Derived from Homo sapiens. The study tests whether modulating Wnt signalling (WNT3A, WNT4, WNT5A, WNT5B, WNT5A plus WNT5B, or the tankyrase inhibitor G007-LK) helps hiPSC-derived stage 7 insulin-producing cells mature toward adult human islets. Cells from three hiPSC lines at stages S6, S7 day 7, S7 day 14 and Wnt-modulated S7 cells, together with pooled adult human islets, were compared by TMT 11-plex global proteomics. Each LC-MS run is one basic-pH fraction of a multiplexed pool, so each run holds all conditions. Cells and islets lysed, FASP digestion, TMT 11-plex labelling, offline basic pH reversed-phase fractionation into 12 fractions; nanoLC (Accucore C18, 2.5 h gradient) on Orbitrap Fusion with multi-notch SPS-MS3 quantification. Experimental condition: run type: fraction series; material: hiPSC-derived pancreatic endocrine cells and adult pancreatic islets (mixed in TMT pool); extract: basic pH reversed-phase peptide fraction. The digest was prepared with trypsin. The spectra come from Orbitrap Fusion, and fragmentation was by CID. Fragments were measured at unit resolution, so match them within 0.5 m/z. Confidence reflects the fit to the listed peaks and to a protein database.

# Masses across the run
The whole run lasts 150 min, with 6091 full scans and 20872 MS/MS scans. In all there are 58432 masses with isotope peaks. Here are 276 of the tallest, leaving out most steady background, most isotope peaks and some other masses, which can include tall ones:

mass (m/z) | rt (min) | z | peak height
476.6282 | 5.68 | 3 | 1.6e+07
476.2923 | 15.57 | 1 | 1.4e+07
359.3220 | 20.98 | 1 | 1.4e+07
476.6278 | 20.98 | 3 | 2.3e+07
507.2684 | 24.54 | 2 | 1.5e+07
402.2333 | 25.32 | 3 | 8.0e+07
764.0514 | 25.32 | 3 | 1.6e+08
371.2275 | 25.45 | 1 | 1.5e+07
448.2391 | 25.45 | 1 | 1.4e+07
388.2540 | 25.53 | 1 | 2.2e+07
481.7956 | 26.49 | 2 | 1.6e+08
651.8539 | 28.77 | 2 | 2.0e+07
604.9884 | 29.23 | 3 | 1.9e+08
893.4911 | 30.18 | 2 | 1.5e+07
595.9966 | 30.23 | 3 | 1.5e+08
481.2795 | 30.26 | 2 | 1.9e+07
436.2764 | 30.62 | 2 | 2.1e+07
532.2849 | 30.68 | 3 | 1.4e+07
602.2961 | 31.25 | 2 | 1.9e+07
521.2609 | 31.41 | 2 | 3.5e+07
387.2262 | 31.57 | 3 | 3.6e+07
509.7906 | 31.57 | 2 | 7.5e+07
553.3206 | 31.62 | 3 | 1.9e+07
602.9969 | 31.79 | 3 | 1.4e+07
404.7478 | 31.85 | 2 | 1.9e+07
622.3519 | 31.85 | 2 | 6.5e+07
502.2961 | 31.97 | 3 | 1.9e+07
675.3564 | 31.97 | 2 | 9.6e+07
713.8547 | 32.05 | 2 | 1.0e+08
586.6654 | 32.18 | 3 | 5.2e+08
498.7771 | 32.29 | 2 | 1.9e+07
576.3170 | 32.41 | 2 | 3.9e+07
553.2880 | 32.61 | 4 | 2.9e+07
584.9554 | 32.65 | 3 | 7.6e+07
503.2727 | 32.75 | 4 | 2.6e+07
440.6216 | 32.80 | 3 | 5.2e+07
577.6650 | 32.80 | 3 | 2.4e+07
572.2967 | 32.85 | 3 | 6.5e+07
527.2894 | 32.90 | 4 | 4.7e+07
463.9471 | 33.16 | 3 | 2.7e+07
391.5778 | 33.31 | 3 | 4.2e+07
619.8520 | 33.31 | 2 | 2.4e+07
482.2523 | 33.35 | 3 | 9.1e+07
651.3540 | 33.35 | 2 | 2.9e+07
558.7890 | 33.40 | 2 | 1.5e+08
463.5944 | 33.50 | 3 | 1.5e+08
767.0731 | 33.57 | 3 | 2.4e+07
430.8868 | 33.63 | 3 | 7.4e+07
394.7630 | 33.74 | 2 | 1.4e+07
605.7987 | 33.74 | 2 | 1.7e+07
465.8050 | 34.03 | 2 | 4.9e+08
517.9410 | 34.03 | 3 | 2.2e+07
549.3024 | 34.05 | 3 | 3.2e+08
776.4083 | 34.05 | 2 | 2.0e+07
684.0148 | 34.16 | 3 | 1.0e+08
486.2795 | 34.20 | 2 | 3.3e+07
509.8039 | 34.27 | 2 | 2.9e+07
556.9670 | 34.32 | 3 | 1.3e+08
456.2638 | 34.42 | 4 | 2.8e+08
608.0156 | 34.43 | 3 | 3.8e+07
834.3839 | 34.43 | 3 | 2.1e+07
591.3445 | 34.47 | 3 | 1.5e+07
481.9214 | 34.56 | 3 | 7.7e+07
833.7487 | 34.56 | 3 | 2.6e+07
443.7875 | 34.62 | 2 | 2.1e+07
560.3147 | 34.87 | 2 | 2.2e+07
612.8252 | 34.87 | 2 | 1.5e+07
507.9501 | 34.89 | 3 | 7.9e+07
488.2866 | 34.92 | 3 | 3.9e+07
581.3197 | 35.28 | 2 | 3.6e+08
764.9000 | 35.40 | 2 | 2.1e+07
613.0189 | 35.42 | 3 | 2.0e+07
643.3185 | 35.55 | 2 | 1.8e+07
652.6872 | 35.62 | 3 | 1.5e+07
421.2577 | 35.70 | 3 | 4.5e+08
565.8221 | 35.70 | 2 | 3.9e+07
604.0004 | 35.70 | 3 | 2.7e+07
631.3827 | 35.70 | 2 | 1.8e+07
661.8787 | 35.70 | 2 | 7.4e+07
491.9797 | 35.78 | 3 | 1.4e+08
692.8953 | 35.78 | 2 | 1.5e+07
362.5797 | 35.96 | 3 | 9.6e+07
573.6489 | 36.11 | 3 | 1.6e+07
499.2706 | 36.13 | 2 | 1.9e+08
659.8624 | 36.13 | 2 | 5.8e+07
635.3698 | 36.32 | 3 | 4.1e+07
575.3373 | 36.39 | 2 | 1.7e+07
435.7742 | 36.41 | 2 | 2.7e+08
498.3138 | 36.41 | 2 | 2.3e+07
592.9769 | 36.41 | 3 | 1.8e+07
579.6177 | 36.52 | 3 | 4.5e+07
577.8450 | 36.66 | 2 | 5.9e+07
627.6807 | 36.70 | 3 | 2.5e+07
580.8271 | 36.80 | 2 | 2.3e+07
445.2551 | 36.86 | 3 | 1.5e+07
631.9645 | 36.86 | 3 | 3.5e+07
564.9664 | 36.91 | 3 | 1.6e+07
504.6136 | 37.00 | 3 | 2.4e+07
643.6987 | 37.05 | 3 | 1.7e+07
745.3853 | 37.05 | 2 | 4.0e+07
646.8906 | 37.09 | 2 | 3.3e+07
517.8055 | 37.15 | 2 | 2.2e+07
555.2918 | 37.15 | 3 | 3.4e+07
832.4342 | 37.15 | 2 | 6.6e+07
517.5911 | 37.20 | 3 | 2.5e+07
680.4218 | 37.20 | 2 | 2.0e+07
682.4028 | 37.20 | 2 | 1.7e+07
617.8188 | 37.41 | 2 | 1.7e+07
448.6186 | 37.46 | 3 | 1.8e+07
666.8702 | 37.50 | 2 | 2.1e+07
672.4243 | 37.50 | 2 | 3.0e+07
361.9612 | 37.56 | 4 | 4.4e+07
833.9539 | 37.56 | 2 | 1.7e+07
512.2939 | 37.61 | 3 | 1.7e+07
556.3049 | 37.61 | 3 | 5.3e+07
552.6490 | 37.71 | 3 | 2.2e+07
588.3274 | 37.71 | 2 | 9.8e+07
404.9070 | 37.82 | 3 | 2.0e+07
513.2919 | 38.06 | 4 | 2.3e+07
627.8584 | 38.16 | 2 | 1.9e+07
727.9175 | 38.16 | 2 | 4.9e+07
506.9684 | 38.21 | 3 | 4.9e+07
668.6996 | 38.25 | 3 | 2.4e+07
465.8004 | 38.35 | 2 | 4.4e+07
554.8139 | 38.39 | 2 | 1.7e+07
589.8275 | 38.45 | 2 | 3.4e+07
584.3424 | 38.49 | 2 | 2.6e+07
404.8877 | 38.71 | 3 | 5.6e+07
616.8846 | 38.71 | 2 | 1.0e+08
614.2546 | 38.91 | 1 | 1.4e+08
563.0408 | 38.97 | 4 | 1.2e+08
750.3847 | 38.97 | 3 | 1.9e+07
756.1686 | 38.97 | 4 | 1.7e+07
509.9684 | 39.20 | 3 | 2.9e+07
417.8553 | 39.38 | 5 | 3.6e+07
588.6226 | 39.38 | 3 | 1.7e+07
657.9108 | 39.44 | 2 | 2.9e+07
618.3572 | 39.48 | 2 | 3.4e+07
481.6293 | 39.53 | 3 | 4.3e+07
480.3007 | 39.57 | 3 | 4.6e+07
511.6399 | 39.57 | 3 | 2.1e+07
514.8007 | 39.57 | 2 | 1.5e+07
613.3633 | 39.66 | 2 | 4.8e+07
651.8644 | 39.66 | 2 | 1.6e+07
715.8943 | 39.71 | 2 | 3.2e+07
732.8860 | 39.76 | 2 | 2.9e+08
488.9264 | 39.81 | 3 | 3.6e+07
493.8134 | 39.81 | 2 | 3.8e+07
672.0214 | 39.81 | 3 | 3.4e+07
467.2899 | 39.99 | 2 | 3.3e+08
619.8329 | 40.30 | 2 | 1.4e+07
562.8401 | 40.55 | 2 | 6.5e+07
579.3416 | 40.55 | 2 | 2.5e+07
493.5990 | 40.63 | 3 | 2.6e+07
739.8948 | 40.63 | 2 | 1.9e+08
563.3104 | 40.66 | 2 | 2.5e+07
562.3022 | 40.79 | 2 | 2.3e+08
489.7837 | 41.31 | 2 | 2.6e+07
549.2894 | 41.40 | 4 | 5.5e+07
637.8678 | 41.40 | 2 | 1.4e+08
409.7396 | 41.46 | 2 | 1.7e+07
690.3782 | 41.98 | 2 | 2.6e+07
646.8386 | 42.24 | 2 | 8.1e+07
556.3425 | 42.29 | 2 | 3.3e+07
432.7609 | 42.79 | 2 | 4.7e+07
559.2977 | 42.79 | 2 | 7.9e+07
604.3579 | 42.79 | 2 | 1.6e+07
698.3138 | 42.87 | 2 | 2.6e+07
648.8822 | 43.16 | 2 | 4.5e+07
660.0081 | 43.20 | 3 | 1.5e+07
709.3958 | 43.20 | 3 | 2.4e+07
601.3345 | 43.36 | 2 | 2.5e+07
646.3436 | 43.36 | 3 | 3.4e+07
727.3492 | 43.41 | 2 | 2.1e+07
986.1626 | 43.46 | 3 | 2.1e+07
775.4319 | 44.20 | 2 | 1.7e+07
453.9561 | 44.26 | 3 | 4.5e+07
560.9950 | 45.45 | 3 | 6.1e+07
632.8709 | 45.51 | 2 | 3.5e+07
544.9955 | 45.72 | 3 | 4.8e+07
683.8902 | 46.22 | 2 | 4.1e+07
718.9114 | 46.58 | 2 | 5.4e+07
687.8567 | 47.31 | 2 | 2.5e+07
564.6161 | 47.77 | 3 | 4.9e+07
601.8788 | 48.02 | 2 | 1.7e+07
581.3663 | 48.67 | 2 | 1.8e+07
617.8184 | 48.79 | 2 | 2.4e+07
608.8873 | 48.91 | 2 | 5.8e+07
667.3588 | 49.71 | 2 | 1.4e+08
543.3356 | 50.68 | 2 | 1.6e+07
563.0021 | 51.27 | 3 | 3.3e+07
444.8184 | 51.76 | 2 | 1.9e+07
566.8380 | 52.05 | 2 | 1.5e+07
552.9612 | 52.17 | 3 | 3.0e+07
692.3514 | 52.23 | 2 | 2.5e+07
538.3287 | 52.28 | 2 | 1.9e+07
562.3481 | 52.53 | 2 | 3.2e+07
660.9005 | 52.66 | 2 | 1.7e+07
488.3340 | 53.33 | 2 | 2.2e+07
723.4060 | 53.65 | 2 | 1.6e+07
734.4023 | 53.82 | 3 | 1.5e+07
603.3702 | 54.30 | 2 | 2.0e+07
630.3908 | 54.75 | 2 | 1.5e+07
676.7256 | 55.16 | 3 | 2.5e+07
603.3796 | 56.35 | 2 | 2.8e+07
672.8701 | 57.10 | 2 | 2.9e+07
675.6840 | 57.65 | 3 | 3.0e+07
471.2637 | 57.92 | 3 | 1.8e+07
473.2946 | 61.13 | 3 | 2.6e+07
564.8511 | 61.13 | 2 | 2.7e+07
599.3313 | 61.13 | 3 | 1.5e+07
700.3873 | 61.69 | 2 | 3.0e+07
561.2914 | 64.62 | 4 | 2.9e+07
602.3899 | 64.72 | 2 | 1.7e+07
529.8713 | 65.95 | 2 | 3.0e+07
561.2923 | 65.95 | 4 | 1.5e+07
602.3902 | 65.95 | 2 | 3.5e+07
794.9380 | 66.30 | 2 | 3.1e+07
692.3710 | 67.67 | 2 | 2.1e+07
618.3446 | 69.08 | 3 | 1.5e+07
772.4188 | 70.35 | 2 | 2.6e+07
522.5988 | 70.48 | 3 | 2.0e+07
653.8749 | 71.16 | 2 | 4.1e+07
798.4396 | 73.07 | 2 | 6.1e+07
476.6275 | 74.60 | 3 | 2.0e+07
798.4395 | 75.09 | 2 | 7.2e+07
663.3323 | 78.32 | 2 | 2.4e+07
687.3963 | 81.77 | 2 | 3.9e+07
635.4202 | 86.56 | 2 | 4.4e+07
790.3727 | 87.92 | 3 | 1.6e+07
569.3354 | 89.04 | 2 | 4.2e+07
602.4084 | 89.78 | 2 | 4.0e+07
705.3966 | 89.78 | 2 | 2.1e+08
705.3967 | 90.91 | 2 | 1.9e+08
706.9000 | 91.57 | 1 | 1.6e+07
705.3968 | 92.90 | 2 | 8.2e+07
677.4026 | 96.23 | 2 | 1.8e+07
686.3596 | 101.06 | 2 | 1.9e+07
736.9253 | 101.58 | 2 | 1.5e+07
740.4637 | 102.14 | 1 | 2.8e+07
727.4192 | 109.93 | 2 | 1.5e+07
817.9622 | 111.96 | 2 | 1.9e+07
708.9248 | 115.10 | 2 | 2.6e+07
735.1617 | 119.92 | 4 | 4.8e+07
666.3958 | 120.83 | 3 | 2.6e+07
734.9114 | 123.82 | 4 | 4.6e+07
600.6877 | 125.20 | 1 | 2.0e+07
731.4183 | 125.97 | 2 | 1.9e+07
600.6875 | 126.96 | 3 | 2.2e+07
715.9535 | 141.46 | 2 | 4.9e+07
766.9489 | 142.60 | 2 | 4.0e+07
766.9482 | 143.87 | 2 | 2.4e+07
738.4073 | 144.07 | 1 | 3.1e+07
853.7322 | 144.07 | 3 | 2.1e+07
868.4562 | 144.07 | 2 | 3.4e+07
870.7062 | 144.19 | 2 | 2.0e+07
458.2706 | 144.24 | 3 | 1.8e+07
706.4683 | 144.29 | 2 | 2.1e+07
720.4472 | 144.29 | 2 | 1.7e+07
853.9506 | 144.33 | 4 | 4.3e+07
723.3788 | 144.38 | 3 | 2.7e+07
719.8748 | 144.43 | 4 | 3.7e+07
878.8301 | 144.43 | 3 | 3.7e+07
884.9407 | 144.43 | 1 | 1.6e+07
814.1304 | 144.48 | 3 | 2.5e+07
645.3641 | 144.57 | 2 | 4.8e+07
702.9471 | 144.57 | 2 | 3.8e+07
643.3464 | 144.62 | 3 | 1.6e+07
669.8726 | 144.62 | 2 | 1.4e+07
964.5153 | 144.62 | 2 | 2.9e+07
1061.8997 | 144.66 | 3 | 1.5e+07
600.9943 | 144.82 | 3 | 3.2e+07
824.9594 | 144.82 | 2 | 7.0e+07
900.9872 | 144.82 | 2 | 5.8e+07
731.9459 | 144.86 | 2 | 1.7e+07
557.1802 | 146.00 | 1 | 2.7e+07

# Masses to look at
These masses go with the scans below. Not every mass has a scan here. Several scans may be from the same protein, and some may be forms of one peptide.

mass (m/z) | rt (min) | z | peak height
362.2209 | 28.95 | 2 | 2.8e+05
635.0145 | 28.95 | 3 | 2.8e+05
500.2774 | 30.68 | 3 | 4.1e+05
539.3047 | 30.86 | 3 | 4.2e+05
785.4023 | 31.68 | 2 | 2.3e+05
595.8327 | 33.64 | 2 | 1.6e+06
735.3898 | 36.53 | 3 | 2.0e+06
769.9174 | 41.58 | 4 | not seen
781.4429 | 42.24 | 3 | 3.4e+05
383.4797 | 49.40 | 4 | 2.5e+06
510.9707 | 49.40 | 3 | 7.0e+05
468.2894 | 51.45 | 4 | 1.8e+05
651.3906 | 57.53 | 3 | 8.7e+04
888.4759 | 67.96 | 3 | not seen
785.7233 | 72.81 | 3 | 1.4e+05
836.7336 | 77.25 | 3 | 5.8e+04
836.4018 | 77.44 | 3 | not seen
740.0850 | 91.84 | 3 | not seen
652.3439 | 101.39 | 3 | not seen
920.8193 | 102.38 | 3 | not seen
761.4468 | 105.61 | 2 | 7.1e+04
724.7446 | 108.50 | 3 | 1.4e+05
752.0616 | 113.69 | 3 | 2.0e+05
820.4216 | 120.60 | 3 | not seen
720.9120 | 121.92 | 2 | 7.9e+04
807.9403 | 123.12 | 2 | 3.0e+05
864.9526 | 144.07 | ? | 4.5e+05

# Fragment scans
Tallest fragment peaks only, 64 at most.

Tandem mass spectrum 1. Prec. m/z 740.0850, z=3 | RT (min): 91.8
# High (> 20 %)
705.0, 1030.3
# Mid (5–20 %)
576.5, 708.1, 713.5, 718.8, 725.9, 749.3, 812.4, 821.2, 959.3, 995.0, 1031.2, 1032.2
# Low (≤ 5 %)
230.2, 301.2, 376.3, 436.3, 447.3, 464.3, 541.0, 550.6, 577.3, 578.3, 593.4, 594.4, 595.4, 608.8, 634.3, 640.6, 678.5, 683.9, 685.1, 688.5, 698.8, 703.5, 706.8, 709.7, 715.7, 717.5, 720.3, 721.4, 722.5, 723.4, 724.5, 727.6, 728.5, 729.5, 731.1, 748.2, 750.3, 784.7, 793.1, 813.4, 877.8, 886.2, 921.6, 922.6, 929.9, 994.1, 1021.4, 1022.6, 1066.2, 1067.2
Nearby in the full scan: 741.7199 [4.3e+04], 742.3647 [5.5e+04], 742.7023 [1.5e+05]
Sequence: [+229.1629]-AYLGDTSEAK[+229.1629]EFAK[+229.1629] picked at isotope +1 - 99%
Protein: GRB10-interacting GYF protein 2 (GIGYF2, Q6Y7W6)
Ions assigned: {"376.3": "y1 +K[+229.1629]", "594.4": "y3 +FA", "723.4": "y4 +E", "541.0": "y5^2 +K[+229.1629]", "821.2": "y11^2", "464.3": "b2 +[+229.1629]-AY", "749.3": "b5 +LGD", "886.2": "b12^2", "921.6": "b13^2 +A", "725.9": "y9-18^2", "595.4": "y3 iso1", "750.3": "b5 iso1"}

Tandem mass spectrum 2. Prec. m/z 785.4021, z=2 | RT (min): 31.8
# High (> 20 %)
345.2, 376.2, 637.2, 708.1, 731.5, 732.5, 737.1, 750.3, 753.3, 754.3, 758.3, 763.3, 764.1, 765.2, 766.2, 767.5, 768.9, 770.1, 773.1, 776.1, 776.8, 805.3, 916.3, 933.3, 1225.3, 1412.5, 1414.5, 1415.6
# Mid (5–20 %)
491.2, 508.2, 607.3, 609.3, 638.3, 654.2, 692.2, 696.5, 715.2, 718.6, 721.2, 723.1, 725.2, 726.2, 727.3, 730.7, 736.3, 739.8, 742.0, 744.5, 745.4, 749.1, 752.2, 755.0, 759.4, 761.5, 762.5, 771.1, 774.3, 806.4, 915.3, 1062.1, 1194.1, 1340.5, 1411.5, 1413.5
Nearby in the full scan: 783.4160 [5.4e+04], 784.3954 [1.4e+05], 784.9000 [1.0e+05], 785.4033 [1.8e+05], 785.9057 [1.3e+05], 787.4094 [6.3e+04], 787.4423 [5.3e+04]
Sequence: [+229.1629]-DYEQPTC[+57.0215]AK[+229.1629] - 99%
Protein: Protein TASOR (TASOR, Q9UK61)
Ions assigned: {"376.2": "y1 +K[+229.1629]", "607.3": "y3 +C[+57.0215]A", "708.1": "y4 +T", "805.3": "y5 +P", "933.3": "y6 +Q", "1225.3": "y8 +YE", "345.2": "b1 +[+229.1629]-D", "508.2": "b2 +Y", "637.2": "b3 +E", "765.2": "b4 +Q", "609.3": "a3", "776.1": "precursor-18^2", "638.3": "b3 iso1", "766.2": "b4 iso1", "806.4": "y5 iso1"}

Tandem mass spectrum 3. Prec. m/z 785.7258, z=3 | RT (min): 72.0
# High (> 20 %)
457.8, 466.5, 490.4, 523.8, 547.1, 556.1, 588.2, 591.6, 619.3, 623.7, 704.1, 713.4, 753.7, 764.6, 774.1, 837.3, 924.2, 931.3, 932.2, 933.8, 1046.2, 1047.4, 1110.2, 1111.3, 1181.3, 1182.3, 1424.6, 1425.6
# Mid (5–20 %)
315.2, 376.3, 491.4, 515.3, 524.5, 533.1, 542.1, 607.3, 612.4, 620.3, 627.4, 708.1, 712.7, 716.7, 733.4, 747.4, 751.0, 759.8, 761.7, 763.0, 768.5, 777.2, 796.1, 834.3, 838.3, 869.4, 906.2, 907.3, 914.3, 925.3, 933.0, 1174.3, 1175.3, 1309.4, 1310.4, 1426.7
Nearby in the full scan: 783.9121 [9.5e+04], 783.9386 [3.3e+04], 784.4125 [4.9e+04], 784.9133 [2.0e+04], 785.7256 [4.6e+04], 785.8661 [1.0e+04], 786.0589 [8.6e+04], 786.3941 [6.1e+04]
Sequence: [+229.1629]-DVYTESWAQDPSQENK[+229.1629] - 99%
Protein: Bile salt-activated lipase (CEL, P19835)
Ions assigned: {"376.3": "y1 +K[+229.1629]", "490.4": "y2 +N", "619.3": "y3 +E", "747.4": "y4 +Q", "834.3": "y5 +S", "931.3": "y6 +P", "1046.2": "y7 +D", "523.8": "y7^2", "1174.3": "y8 +Q", "588.2": "y8^2", "623.7": "y9^2 +A", "716.7": "y10^2 +W", "759.8": "y11^2 +S", "607.3": "b3 +[+229.1629]-DVY", "708.1": "b4 +T", "837.3": "b5 +E", "924.2": "b6 +S", "1110.2": "b7 +W", "1181.3": "b8 +A", "591.6": "b8^2", "1309.4": "b9 +Q", "1424.6": "b10 +D", "712.7": "b10^2", "933.8": "b14^2", "914.3": "y6-17", "906.2": "b6-18", "491.4": "y2 iso1", "620.3": "y3 iso1", "838.3": "b5 iso1", "907.3": "b6-18 iso1", "925.3": "b6 iso1", "932.2": "y6 iso1", "1111.3": "b7 iso1", "1175.3": "y8 iso1", "1182.3": "b8 iso1", "1310.4": "b9 iso1"}

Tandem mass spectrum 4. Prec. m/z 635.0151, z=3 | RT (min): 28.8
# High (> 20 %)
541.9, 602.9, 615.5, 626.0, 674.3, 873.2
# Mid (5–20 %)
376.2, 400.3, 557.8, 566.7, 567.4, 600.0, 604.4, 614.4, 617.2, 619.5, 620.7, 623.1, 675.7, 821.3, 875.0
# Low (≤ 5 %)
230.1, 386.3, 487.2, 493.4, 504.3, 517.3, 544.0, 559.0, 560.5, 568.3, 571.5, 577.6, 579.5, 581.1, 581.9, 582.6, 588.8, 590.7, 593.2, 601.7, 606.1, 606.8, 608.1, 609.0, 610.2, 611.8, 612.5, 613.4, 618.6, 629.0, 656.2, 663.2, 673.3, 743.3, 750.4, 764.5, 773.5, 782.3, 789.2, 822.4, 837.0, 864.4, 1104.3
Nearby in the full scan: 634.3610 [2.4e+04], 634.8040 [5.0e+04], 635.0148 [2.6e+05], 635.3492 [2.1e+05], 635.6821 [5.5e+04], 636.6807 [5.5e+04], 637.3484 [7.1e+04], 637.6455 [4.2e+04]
Sequence: [+229.1629]-GGARVEPADASGTEK[+229.1629] - 99%
Protein: 4-trimethylaminobutyraldehyde dehydrogenase (ALDH9A1, P49189)
Ions assigned: {"376.2": "y1 +K[+229.1629]", "606.1": "y3 +TE", "663.2": "y4 +G", "750.4": "y5 +S", "821.3": "y6 +A", "504.3": "y8^2 +AD", "617.2": "y10^2 +EP", "541.9": "b9^2", "620.7": "b11^2 +AS", "782.3": "b6-17", "822.4": "y6 iso1"}

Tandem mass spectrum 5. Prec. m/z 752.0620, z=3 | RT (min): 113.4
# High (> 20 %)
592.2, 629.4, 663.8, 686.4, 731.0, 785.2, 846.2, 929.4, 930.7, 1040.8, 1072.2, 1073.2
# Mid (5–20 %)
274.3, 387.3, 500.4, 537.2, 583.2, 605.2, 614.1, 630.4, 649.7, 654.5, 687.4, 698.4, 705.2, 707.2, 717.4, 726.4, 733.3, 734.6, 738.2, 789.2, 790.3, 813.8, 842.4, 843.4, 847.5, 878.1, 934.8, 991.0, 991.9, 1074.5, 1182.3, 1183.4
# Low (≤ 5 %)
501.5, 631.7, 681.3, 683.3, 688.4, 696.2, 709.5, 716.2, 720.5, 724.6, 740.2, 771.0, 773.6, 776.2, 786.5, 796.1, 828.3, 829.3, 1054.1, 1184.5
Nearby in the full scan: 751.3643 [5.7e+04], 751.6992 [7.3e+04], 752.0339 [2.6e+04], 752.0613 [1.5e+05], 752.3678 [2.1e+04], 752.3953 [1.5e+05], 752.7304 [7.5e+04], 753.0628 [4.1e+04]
Sequence: [+229.1629]-QAAEC[+57.0215]GPEPGVSGVGELIVR - 99%
Protein: Retinol dehydrogenase 14 (RDH14, Q9HBH5)
Ions assigned: {"686.4": "y6", "842.4": "y8 +GV", "929.4": "y9 +S", "1182.3": "y12 +PGV", "592.2": "y12^2", "705.2": "y14^2 +PE", "733.3": "y15^2 +G", "789.2": "b5", "846.2": "b6 +G", "1072.2": "b8 +PE", "614.1": "b10^2 +PG", "707.2": "b12^2 +VS", "934.8": "b17^2", "991.0": "b18^2 +I", "1040.8": "b19^2 +V", "828.3": "b6-18", "726.4": "b13-18^2", "500.4": "y4 or b3", "629.4": "y5 or b4", "785.2": "y7 or b14^2", "813.8": "y16^2 or b15^2", "878.1": "y17^2 or b16^2", "687.4": "y6 iso1", "790.3": "b5 iso1", "843.4": "y8 iso1", "1073.2": "b8 iso1", "1183.4": "y12 iso1"}

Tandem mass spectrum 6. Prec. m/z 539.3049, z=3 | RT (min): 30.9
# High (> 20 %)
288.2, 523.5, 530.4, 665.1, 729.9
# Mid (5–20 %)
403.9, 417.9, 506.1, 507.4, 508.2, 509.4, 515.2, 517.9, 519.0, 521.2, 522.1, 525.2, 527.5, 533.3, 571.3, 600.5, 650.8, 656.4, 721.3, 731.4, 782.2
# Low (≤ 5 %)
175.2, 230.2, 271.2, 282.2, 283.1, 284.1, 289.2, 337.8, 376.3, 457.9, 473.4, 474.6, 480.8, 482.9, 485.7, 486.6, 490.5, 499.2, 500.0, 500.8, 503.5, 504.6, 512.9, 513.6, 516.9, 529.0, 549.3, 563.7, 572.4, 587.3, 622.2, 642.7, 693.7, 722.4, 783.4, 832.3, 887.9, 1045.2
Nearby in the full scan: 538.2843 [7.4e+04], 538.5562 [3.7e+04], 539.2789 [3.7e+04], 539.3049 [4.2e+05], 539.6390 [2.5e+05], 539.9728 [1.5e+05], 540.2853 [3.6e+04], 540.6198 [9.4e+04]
Sequence: [+229.1629]-K[+229.1629]SC[+57.0215]PNPGEIR - 99%
Protein: Complement decay-accelerating factor (CD55, P08174)
Ions assigned: {"175.2": "y1 +R", "288.2": "y2 +I", "571.3": "y5 +PGE", "587.3": "b1 +[+229.1629]-K[+229.1629]", "417.9": "b3^2 +SC[+57.0215]", "523.5": "b5^2 +PN", "600.5": "b7^2 +PG", "665.1": "b8^2 +E", "721.3": "b9^2 +I", "533.3": "precursor-18^3", "572.4": "y5 iso1"}

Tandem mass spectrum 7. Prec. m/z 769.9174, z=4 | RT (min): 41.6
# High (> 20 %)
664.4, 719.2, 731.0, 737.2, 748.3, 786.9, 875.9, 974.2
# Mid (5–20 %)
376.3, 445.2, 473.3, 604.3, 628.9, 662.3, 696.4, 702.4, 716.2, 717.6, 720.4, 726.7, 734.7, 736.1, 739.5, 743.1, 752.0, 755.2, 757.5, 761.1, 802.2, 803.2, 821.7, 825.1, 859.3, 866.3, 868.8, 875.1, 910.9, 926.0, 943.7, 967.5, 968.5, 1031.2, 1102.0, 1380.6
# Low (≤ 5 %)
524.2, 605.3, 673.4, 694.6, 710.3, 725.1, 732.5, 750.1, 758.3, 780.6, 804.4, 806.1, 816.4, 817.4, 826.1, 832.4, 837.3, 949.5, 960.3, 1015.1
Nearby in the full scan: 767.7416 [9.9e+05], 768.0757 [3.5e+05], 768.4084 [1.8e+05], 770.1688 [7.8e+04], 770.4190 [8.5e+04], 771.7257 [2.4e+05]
Sequence: [+229.1629]-ASTDN[+0.9840]SPSSK[+229.1629]AEDAPAK[+229.1629]EEPK[+229.1629] - 90%
Protein: Neuromodulin (GAP43, P17677)
Ions assigned: {"376.3": "y1 +K[+229.1629]", "473.3": "y2 +P", "628.9": "y7^2", "664.4": "y8^2 +A", "825.1": "y17^3", "604.3": "b4", "719.2": "b5 +N[+0.9840]", "717.6": "b10^2", "875.9": "b13^2 +AED", "910.9": "b14^2 +A", "868.8": "b19^3", "786.9": "y10^2 or y16^3", "605.3": "b4 iso1"}

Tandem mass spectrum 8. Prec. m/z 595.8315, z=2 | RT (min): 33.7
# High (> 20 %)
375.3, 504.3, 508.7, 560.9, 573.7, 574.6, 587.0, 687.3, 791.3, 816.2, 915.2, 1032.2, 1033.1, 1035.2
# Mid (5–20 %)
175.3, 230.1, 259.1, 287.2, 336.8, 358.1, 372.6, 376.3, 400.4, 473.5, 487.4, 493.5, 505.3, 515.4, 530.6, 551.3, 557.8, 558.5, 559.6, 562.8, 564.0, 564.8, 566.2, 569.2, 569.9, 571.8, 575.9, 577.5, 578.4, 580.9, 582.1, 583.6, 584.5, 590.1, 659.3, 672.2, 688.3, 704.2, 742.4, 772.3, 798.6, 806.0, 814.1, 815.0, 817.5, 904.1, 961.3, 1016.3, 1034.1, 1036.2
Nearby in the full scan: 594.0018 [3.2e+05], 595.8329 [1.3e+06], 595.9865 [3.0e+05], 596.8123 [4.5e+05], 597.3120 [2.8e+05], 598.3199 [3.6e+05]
Sequence: [+229.1629]-GLSAEEVTR - 99%
Protein: Transcription factor MafF (MAFF, Q9ULX9)
Ions assigned: {"175.3": "y1 +R", "375.3": "y3 +VT", "504.3": "y4 +E", "704.2": "y6 +AE", "791.3": "y7 +S", "287.2": "b1 +[+229.1629]-G", "400.4": "b2 +L", "487.4": "b3 +S", "558.5": "b4 +A", "687.3": "b5 +E", "816.2": "b6 +E", "358.1": "y3-17", "259.1": "a1 or y2-17", "587.0": "precursor-18^2", "505.3": "y4 iso1", "559.6": "b4 iso1", "688.3": "b5 iso1"}

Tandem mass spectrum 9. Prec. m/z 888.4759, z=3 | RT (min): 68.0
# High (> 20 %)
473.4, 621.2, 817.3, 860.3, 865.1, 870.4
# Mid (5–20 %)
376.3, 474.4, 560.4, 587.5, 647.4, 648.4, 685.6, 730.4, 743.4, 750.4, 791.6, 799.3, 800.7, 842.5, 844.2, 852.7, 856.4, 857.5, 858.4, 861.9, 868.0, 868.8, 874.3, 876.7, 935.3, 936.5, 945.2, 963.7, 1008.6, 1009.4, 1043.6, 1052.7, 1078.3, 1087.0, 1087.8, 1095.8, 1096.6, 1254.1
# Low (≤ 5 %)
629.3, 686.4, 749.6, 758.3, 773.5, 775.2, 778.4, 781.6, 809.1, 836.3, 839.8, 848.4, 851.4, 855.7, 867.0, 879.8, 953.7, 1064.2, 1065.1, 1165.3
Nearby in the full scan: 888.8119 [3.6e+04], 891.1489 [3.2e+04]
Sequence: [+229.1629]-K[+229.1629]PLSLAGDEETEC[+57.0215]QSSPK[+229.1629] - 99%
Protein: tRNA 2'-phosphotransferase 1 (TRPT1, Q86TN4)
Ions assigned: {"376.3": "y1 +K[+229.1629]", "473.4": "y2 +P", "560.4": "y3 +S", "647.4": "y4 +S", "587.5": "b1 +[+229.1629]-K[+229.1629]", "621.2": "b8^2", "685.6": "b9^2 +E", "800.7": "b11^2 +ET", "865.1": "b12^2 +E", "945.2": "b13^2 +C[+57.0215]", "1009.4": "b14^2 +Q", "1052.7": "b15^2 +S", "1043.6": "b15-18^2", "1087.0": "b16-18^2", "474.4": "y2 iso1", "648.4": "y4 iso1"}

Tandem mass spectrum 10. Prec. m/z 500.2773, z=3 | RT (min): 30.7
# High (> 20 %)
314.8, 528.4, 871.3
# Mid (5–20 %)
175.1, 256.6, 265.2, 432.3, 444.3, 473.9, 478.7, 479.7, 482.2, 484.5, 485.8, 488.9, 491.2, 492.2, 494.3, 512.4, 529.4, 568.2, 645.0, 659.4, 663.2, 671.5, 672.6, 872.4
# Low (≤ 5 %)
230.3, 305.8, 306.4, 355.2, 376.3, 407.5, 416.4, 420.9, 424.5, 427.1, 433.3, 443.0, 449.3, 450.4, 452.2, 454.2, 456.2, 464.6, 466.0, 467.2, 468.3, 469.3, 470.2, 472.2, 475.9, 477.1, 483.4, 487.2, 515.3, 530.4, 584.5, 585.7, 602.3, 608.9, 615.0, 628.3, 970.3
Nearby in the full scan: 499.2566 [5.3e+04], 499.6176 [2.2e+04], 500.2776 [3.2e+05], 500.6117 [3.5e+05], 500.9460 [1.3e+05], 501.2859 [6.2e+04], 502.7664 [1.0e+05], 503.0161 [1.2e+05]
Sequence: [+229.1629]-VDASGPDVPTRR - 99%
Protein: Glypican-2 (GPC2, Q8N158)
Ions assigned: {"175.1": "y1 +R", "432.3": "y3 +TR", "265.2": "y4^2 +P", "314.8": "y5^2 +V", "420.9": "y7^2 +PD", "449.3": "y8^2 +G", "528.4": "y10^2 +AS", "444.3": "b2 +[+229.1629]-VD", "515.3": "b3 +A", "602.3": "b4 +S", "659.4": "b5 +G", "871.3": "b7 +PD", "485.8": "b8^2 +V", "663.2": "b11^2 +PTR", "512.4": "y4-17", "416.4": "a2", "494.3": "precursor-18^3", "433.3": "y3 iso1", "872.4": "b7 iso1"}

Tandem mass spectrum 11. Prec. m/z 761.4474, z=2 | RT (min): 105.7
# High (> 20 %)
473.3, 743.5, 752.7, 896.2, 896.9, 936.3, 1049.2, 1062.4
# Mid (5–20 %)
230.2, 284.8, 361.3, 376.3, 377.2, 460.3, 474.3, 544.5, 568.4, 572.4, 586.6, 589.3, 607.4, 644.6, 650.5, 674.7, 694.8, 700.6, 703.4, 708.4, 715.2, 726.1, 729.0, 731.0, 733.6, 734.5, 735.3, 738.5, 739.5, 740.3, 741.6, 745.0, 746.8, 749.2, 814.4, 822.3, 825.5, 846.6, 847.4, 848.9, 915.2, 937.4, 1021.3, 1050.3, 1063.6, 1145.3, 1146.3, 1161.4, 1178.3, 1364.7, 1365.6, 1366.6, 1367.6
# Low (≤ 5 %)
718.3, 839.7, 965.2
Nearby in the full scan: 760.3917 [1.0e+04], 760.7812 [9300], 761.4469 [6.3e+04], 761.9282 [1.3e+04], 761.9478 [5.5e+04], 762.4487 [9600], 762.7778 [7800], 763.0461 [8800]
Sequence: [+229.1629]-MVFTNNIPK[+229.1629] - 99%
Protein: Nesprin-3 (SYNE3, Q6ZMZ3)
Ions assigned: {"376.3": "y1 +K[+229.1629]", "473.3": "y2 +P", "586.6": "y3 +I", "700.6": "y4 +N", "814.4": "y5 +N", "1062.4": "y7 +FT", "361.3": "b1 +[+229.1629]-M", "460.3": "b2 +V", "607.4": "b3 +F", "708.4": "b4 +T", "822.3": "b5 +N", "936.3": "b6 +N", "1049.2": "b7 +I", "568.4": "y3-18", "572.4": "y8-18^2", "589.3": "b3-18", "752.7": "precursor-18^2", "474.3": "y2 iso1", "937.4": "b6 iso1", "1050.3": "b7 iso1"}

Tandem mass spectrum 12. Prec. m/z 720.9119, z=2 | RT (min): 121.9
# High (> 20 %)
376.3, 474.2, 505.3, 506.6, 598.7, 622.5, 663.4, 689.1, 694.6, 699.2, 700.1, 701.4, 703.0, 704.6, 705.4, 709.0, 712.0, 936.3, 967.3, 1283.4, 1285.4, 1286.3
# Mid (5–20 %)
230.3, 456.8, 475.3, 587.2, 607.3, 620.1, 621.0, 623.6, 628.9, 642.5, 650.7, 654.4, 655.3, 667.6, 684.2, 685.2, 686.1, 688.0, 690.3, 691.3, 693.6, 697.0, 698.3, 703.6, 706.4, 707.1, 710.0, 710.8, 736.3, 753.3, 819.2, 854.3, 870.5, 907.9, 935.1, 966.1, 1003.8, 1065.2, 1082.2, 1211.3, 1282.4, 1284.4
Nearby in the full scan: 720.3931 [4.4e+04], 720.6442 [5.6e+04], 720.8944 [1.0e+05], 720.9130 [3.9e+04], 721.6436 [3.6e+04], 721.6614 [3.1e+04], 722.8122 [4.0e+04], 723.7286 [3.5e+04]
Sequence: [+229.1629]-EDLTMFVK[+229.1629] - 99%
Protein: Prolyl 3-hydroxylase 2 (P3H2, Q8IVL5)
Ions assigned: {"376.3": "y1 +K[+229.1629]", "622.5": "y3 +FV", "753.3": "y4 +M", "474.2": "b2 +[+229.1629]-ED", "587.2": "b3 +L", "819.2": "b5 +TM", "712.0": "precursor-18^2", "623.6": "y3 iso1"}

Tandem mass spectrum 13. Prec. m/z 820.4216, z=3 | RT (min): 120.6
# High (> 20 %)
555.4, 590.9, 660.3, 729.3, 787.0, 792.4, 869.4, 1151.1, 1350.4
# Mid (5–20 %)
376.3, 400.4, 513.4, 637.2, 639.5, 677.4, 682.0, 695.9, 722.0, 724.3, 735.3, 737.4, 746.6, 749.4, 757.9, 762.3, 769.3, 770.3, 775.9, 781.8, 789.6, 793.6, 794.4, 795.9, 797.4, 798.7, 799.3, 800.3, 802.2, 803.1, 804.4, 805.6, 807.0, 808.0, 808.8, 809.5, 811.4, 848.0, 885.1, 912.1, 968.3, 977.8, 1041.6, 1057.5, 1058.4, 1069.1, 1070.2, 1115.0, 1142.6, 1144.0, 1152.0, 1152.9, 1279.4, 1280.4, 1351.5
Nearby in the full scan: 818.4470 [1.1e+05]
Sequence: [+229.1629]-DYEK[+229.1629]DAPITVFGC[+57.0215]MQAR - 99%
Protein: Ubiquitin-associated and SH3 domain-containing protein B (UBASH3B, Q8TF42)
Ions assigned: {"722.0": "y6", "968.3": "y8 +VF", "1279.4": "y11 +PIT", "1350.4": "y12 +A", "912.1": "y14^2 +K[+229.1629]D", "637.2": "b3 +[+229.1629]-DYE", "555.4": "b5^2 +K[+229.1629]D", "590.9": "b6^2 +A", "639.5": "b7^2 +P", "695.9": "b8^2 +I", "746.6": "b9^2 +T", "795.9": "b10^2 +V", "977.8": "b13^2 +FGC[+57.0215]", "737.4": "b9-18^2", "869.4": "b11^2 or y7", "1280.4": "y11 iso1", "1351.5": "y12 iso1"}

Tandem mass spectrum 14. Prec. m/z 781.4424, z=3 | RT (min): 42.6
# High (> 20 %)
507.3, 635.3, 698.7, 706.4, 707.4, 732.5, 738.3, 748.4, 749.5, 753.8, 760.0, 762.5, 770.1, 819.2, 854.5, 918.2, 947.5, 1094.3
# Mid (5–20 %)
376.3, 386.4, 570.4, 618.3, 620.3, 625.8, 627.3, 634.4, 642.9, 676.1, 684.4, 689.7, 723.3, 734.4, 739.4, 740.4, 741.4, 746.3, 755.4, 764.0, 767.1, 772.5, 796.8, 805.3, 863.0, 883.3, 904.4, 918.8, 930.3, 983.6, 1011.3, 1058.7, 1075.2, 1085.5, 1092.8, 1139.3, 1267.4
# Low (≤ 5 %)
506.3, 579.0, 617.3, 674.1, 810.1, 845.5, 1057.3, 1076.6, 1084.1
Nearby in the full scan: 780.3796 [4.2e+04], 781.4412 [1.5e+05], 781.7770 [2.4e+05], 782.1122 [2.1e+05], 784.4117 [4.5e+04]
Sequence: [+229.1629]-RLQQQQQQQQLAQMK[+229.1629] - 99%
Protein: GRB10-interacting GYF protein 2 (GIGYF2, Q6Y7W6)
Ions assigned: {"376.3": "y1 +K[+229.1629]", "507.3": "y2 +M", "635.3": "y3 +Q", "706.4": "y4 +A", "947.5": "y6 +QL", "386.4": "b1 +[+229.1629]-R", "627.3": "b3 +LQ", "755.4": "b4 +Q", "506.3": "b6^2 +QQ", "570.4": "b7^2 +Q", "634.4": "b8^2 +Q", "698.7": "b9^2 +Q", "762.5": "b10^2 +Q", "819.2": "b11^2 +L", "854.5": "b12^2 +A", "918.8": "b13^2 +Q", "617.3": "y3-18", "618.3": "y3-17", "845.5": "b12-18^2", "707.4": "y4 iso1"}

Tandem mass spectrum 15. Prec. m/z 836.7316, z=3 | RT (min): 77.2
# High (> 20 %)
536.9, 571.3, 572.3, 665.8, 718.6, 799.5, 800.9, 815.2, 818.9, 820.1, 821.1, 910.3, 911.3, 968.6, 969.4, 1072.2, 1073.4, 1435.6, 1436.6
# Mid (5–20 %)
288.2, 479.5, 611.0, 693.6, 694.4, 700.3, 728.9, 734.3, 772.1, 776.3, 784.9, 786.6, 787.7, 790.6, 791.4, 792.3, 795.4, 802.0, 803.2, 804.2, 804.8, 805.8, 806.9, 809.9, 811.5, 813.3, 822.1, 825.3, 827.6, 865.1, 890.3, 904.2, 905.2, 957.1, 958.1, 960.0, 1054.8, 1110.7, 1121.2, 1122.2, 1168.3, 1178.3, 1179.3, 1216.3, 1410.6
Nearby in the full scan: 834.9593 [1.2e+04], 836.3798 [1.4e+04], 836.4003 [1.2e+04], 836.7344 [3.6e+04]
Sequence: [+229.1629]-LSC[+57.0215]TEHDPC[+57.0215]GPN[+0.9840]PLEPGEIR - 35%; or [+229.1629]-LSC[+57.0215]TEHDPC[+57.0215]GPNPLEPGEIR picked at isotope +1 - 10%
The extra dalton could be deamidation or an isotope peak.
Protein: Histone-lysine N-methyltransferase, H3 lysine-36 specific (NSD1, Q96L73), if the peptide is right
Ions assigned (first sequence): {"288.2": "y2 +IR", "571.3": "y5 +PGE", "700.3": "y6 +E", "813.3": "y7 +L", "910.3": "y8 +P", "1122.2": "y10 +PN[+0.9840]", "1179.3": "y11 +G", "1436.6": "y13 +PC[+57.0215]", "718.6": "y13^2", "776.3": "y14^2 +D", "960.0": "y17^2 +TEH", "957.1": "b6", "1072.2": "b7 +D", "536.9": "b7^2", "799.5": "b12^2", "969.4": "b15^2 +PLE", "1110.7": "b18^2 +PGE", "795.4": "y7-18", "790.6": "b12-18^2", "693.6": "b10^2 or y18^3", "572.3": "y5 iso1", "958.1": "b6 iso1"}

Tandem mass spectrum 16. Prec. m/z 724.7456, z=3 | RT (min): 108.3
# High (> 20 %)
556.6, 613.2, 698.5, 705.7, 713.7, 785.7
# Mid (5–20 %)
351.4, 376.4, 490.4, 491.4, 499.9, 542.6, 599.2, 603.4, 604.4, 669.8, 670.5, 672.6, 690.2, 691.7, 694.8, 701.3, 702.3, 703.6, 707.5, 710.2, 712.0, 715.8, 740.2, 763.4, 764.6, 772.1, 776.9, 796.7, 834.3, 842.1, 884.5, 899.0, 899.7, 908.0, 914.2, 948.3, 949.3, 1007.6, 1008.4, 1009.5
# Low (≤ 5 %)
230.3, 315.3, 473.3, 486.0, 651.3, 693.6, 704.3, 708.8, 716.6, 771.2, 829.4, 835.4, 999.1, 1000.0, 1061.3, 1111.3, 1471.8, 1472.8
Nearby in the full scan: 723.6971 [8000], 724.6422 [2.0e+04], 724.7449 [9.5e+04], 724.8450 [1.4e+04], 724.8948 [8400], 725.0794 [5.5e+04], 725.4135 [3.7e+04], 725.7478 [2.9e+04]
Sequence: [+229.1629]-EARDPSLLINAC[+57.0215]LNK[+229.1629] - 99%
Protein: WD repeat-containing protein 13 (WDR13, Q9H1Z4)
Ions assigned: {"376.4": "y1 +K[+229.1629]", "490.4": "y2 +N", "603.4": "y3 +L", "763.4": "y4 +C[+57.0215]", "834.3": "y5 +A", "948.3": "y6 +N", "1471.8": "y11", "701.3": "b4", "351.4": "b4^2", "499.9": "b7^2 +PSL", "556.6": "b8^2 +L", "613.2": "b9^2 +I", "669.8": "b10^2 +N", "705.7": "b11^2 +A", "785.7": "b12^2 +C[+57.0215]", "842.1": "b13^2 +L", "491.4": "y2 iso1", "604.4": "y3 iso1", "835.4": "y5 iso1", "949.3": "y6 iso1", "1472.8": "y11 iso1"}

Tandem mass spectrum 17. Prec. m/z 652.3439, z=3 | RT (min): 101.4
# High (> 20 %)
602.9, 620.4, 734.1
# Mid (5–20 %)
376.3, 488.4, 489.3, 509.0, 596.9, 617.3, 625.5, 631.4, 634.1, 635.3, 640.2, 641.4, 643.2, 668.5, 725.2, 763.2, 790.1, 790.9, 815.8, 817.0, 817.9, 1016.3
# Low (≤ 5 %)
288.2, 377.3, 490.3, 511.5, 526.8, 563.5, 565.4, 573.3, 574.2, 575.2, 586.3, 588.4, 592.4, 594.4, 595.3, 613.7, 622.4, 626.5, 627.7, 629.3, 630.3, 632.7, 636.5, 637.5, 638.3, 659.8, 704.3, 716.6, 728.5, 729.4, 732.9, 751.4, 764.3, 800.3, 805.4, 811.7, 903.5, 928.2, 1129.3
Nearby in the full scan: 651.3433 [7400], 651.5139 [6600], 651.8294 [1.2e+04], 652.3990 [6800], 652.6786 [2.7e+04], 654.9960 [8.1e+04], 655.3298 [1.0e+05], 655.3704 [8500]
Sequence: [+229.1629]-NGSFQPTNEMMLK[+229.1629] - 99%
Protein: Acyl-CoA-binding domain-containing protein 5 (ACBD5, Q5T8D3)
Ions assigned: {"376.3": "y1 +K[+229.1629]", "489.3": "y2 +L", "620.4": "y3 +M", "751.4": "y4 +M", "596.9": "y8^2", "488.4": "b3 +[+229.1629]-NGS", "635.3": "b4 +F", "763.2": "b5 +Q", "602.9": "b9^2", "668.5": "b10^2 +M", "734.1": "b11^2 +M", "790.9": "b12^2 +L", "617.3": "b4-18", "377.3": "y1 iso1", "490.3": "y2 iso1", "764.3": "b5 iso1"}

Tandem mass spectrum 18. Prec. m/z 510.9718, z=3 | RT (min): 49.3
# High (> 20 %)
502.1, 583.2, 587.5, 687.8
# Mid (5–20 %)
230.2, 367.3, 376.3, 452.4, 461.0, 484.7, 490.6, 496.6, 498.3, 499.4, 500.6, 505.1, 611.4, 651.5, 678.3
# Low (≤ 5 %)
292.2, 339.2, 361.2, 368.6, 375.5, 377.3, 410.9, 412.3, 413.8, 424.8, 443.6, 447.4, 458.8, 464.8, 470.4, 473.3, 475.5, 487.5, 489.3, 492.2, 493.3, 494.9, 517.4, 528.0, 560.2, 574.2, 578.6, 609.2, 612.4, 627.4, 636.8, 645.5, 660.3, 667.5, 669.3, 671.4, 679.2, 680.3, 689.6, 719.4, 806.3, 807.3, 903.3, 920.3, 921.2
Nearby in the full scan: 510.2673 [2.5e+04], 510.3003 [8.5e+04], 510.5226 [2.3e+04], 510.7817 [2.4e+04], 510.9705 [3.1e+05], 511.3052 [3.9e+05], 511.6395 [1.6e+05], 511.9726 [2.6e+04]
Sequence: [+229.1629]-HMLPSGFRK[+229.1629] - 99%
Protein: Large ribosomal subunit protein eL32 (RPL32, P62910)
Ions assigned: {"376.3": "y1 +K[+229.1629]", "461.0": "y6^2", "517.4": "y7^2 +L", "583.2": "y8^2 +M", "367.3": "b1 +[+229.1629]-H", "498.3": "b2 +M", "611.4": "b3 +L", "500.6": "b7^2", "578.6": "b8^2 +R", "339.2": "a1", "505.1": "precursor-18^3", "377.3": "y1 iso1", "612.4": "b3 iso1"}

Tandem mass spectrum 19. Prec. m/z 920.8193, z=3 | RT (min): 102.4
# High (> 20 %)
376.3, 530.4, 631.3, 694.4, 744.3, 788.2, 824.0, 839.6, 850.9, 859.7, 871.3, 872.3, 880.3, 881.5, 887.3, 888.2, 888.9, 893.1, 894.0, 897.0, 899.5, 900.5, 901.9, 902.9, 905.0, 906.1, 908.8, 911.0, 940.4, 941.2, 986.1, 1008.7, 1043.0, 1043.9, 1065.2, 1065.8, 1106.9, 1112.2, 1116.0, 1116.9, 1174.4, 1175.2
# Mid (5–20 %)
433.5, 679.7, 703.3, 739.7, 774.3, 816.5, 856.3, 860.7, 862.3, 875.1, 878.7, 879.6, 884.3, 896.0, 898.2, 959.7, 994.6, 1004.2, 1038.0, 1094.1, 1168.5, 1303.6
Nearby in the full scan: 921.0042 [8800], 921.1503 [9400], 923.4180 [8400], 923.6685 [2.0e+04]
Sequence: [+229.1629]-SRWDETPASQMGGSTPVLTPGK[+229.1629] - 99%
Protein: Splicing factor 3B subunit 1 (SF3B1, O75533)
Ions assigned: {"376.3": "y1 +K[+229.1629]", "433.5": "y2 +G", "530.4": "y3 +P", "631.3": "y4 +T", "744.3": "y5 +L", "940.4": "y7 +PV", "774.3": "b4", "694.4": "b10^2", "788.2": "b12^2 +MG", "911.0": "b15^2 +GST", "959.7": "b16^2 +P", "1008.7": "b17^2 +V", "1065.8": "b18^2 +L", "1116.0": "b19^2 +T", "941.2": "y7 iso1"}

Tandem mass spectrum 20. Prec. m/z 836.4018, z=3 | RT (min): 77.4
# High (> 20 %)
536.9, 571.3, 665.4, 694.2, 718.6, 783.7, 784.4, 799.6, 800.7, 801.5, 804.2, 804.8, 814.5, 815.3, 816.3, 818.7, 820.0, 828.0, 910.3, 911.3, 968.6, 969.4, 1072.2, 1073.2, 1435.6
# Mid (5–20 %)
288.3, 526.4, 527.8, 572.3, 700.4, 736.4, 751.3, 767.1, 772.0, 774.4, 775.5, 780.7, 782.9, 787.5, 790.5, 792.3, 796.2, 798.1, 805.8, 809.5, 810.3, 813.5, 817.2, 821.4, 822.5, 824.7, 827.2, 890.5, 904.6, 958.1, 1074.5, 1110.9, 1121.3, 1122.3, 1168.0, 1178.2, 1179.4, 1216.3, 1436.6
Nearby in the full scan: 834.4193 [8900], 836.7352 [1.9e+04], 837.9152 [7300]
Sequence: [+229.1629]-LSC[+57.0215]TEHDPC[+57.0215]GPNPLEPGEIR - 99%
Protein: Histone-lysine N-methyltransferase, H3 lysine-36 specific (NSD1, Q96L73)
Ions assigned: {"288.3": "y2 +IR", "571.3": "y5 +PGE", "910.3": "y8 +PLE", "1121.3": "y10 +PN", "1435.6": "y13 +PC[+57.0215]G", "718.6": "y13^2", "775.5": "y14^2 +D", "820.0": "b5", "1072.2": "b7 +HD", "536.9": "b7^2", "665.4": "b9^2 +PC[+57.0215]", "694.2": "b10^2 +G", "799.6": "b12^2 +PN", "904.6": "b14^2 +PL", "969.4": "b15^2 +E", "1110.9": "b18^2 +PGE", "796.2": "y7-17", "572.3": "y5 iso1", "1073.2": "b7 iso1", "1122.3": "y10 iso1", "1436.6": "y13 iso1"}

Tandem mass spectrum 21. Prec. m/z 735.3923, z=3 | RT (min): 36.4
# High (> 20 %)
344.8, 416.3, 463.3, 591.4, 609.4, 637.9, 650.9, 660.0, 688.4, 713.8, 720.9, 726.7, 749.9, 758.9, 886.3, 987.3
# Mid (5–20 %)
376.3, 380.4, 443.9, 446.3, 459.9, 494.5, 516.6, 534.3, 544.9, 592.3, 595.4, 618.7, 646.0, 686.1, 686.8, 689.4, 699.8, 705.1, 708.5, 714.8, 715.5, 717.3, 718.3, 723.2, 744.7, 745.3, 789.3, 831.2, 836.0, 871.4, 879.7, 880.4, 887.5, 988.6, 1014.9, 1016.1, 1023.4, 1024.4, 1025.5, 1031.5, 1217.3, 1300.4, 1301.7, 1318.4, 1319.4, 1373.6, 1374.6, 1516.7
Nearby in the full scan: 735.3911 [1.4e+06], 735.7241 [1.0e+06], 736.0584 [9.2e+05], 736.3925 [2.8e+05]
Sequence: [+229.1629]-TDRGGDSIGETPTPGASK[+229.1629] - 99%
Protein: Splicing factor 3B subunit 1 (SF3B1, O75533)
Ions assigned: {"376.3": "y1 +K[+229.1629]", "463.3": "y2 +S", "534.3": "y3 +A", "591.4": "y4 +G", "688.4": "y5 +P", "344.8": "y5^2", "789.3": "y6 +T", "886.3": "y7 +P", "443.9": "y7^2", "987.3": "y8 +T", "494.5": "y8^2", "1373.6": "y12", "744.7": "y13^2 +D", "879.7": "y16^2 +RGG", "446.3": "b2 +[+229.1629]-TD", "831.2": "b6", "416.3": "b6^2", "459.9": "b7^2 +S", "1031.5": "b8 +I", "516.6": "b8^2", "544.9": "b9^2 +G", "1217.3": "b10 +E", "609.4": "b10^2", "1318.4": "b11 +T", "660.0": "b11^2", "708.5": "b12^2 +P", "1516.7": "b13 +T", "758.9": "b13^2", "836.0": "b15^2 +PG", "871.4": "b16^2 +A", "1300.4": "b11-18", "650.9": "b11-18^2", "749.9": "b13-18^2", "699.8": "b12-17^2 or b12-18^2", "592.3": "y4 iso1", "689.4": "y5 iso1", "1319.4": "b11 iso1", "1374.6": "y12 iso1"}

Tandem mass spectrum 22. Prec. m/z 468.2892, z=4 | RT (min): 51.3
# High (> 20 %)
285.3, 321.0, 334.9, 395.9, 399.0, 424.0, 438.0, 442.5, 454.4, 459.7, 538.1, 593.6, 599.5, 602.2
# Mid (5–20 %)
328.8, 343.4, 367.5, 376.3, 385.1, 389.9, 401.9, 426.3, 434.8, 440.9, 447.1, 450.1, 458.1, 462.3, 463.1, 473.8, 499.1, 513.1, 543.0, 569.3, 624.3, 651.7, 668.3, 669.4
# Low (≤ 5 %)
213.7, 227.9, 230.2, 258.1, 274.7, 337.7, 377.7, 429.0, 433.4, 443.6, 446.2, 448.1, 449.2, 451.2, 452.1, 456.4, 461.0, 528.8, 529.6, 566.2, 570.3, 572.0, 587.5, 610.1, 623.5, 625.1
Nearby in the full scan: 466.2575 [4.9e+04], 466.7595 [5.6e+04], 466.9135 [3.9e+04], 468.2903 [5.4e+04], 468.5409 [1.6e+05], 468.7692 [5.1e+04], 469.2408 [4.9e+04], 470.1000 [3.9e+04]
Sequence: [+229.1629]-SHDVQEVLK[+229.1629]K[+229.1629] - 99%
Protein: RNA-binding protein 27 (RBM27, Q9P2N5)
Ions assigned: {"376.3": "y1 +K[+229.1629]", "367.5": "y2^2 +K[+229.1629]", "424.0": "y3^2 +L", "538.1": "y5^2 +EV", "602.2": "y6^2 +Q", "401.9": "y6^3", "285.3": "b3^2 +[+229.1629]-SHD", "668.3": "b4 +V", "334.9": "b4^2", "399.0": "b5^2 +Q", "513.1": "b7^2 +EV", "426.3": "a2", "454.4": "b2 or b6-18^2", "569.3": "b3 or b8^2", "669.4": "b4 iso1"}

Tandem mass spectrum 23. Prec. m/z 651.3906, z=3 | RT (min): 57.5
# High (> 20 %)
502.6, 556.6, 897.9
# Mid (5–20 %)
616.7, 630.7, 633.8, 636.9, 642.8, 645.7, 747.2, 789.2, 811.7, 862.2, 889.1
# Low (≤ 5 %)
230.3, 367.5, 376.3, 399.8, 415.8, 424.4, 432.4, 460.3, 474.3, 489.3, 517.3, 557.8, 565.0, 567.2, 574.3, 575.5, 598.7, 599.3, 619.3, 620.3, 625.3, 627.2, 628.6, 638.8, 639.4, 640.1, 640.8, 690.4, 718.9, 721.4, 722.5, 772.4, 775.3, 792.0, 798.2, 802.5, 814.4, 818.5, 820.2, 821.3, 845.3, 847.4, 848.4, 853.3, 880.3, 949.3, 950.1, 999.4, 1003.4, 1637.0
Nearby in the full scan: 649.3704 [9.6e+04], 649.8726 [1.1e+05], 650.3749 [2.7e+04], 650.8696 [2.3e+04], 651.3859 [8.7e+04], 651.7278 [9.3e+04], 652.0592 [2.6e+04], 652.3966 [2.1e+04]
Sequence: [+229.1629]-TEGGFVEGVNK[+229.1629]K[+229.1629] - 90%
Protein: Bile salt-activated lipase (CEL, P19835)
Ions assigned: {"376.3": "y1 +K[+229.1629]", "847.4": "y3 +NK[+229.1629]", "424.4": "y3^2", "502.6": "y5^2 +GV", "567.2": "y6^2 +E", "616.7": "y7^2 +V", "718.9": "y9^2 +GF", "747.2": "y10^2 +G", "811.7": "y11^2 +E", "460.3": "b2 +[+229.1629]-TE", "574.3": "b4 +GG", "721.4": "b5 +F", "789.2": "b11^2", "489.3": "a3", "645.7": "precursor-18^3", "722.5": "b5 iso1", "848.4": "y3 iso1"}

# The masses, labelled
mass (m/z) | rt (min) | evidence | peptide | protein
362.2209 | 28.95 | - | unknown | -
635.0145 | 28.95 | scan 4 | [+229.1629]-GGARVEPADASGTEK[+229.1629] | ALDH9A1
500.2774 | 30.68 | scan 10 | [+229.1629]-VDASGPDVPTRR | GPC2
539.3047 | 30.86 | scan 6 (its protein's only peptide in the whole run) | [+229.1629]-K[+229.1629]SC[+57.0215]PNPGEIR | CD55 (rests on one peptide)
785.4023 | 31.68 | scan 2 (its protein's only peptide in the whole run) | [+229.1629]-DYEQPTC[+57.0215]AK[+229.1629] | TASOR (rests on one peptide)
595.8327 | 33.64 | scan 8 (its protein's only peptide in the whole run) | [+229.1629]-GLSAEEVTR | MAFF (rests on one peptide)
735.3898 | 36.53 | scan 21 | [+229.1629]-TDRGGDSIGETPTPGASK[+229.1629] | SF3B1
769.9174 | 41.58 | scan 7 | [+229.1629]-ASTDN[+0.9840]SPSSK[+229.1629]AEDAPAK[+229.1629]EEPK[+229.1629] | GAP43
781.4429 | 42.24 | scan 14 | [+229.1629]-RLQQQQQQQQLAQMK[+229.1629] | GIGYF2
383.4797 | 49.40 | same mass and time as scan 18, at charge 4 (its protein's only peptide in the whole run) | [+229.1629]-HMLPSGFRK[+229.1629] | RPL32 (rests on one peptide)
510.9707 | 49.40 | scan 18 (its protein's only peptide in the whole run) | [+229.1629]-HMLPSGFRK[+229.1629] | RPL32 (rests on one peptide)
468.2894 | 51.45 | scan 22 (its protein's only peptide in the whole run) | [+229.1629]-SHDVQEVLK[+229.1629]K[+229.1629] | RBM27 (rests on one peptide)
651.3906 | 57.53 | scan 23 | [+229.1629]-TEGGFVEGVNK[+229.1629]K[+229.1629] | CEL
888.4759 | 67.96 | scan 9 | [+229.1629]-K[+229.1629]PLSLAGDEETEC[+57.0215]QSSPK[+229.1629] | TRPT1
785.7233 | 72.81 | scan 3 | [+229.1629]-DVYTESWAQDPSQENK[+229.1629] | CEL
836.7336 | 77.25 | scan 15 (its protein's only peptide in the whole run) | [+229.1629]-LSC[+57.0215]TEHDPC[+57.0215]GPN[+0.9840]PLEPGEIR (only a guess) | NSD1, if the peptide is right (rests on one peptide)
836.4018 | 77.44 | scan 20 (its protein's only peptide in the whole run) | [+229.1629]-LSC[+57.0215]TEHDPC[+57.0215]GPNPLEPGEIR | NSD1 (rests on one peptide)
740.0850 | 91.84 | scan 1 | [+229.1629]-AYLGDTSEAK[+229.1629]EFAK[+229.1629] picked at isotope +1 | GIGYF2
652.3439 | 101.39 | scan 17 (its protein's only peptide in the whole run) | [+229.1629]-NGSFQPTNEMMLK[+229.1629] | ACBD5 (rests on one peptide)
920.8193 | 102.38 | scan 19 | [+229.1629]-SRWDETPASQMGGSTPVLTPGK[+229.1629] | SF3B1
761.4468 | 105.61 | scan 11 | [+229.1629]-MVFTNNIPK[+229.1629] | SYNE3
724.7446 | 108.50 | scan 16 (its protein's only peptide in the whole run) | [+229.1629]-EARDPSLLINAC[+57.0215]LNK[+229.1629] | WDR13 (rests on one peptide)
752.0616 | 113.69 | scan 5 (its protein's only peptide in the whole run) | [+229.1629]-QAAEC[+57.0215]GPEPGVSGVGELIVR | RDH14 (rests on one peptide)
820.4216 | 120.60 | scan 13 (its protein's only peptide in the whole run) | [+229.1629]-DYEK[+229.1629]DAPITVFGC[+57.0215]MQAR | UBASH3B (rests on one peptide)
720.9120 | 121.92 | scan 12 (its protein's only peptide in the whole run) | [+229.1629]-EDLTMFVK[+229.1629] | P3H2 (rests on one peptide)
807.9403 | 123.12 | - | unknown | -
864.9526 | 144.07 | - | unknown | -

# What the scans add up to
- Scans 1 and 14: 2 peptides of GRB10-interacting GYF protein 2 (GIGYF2, Q6Y7W6). These scans cover residues 908-922 and 1176-1189 of its 1299 residues.
- Scans 3 and 23: 2 peptides of Bile salt-activated lipase (CEL, P19835). These scans cover residues 28-39 and 385-400 of its 753 residues.
- Scans 19 and 21: 2 peptides of Splicing factor 3B subunit 1 (SF3B1, O75533). These scans cover residues 316-333 and 336-357 of its 1304 residues.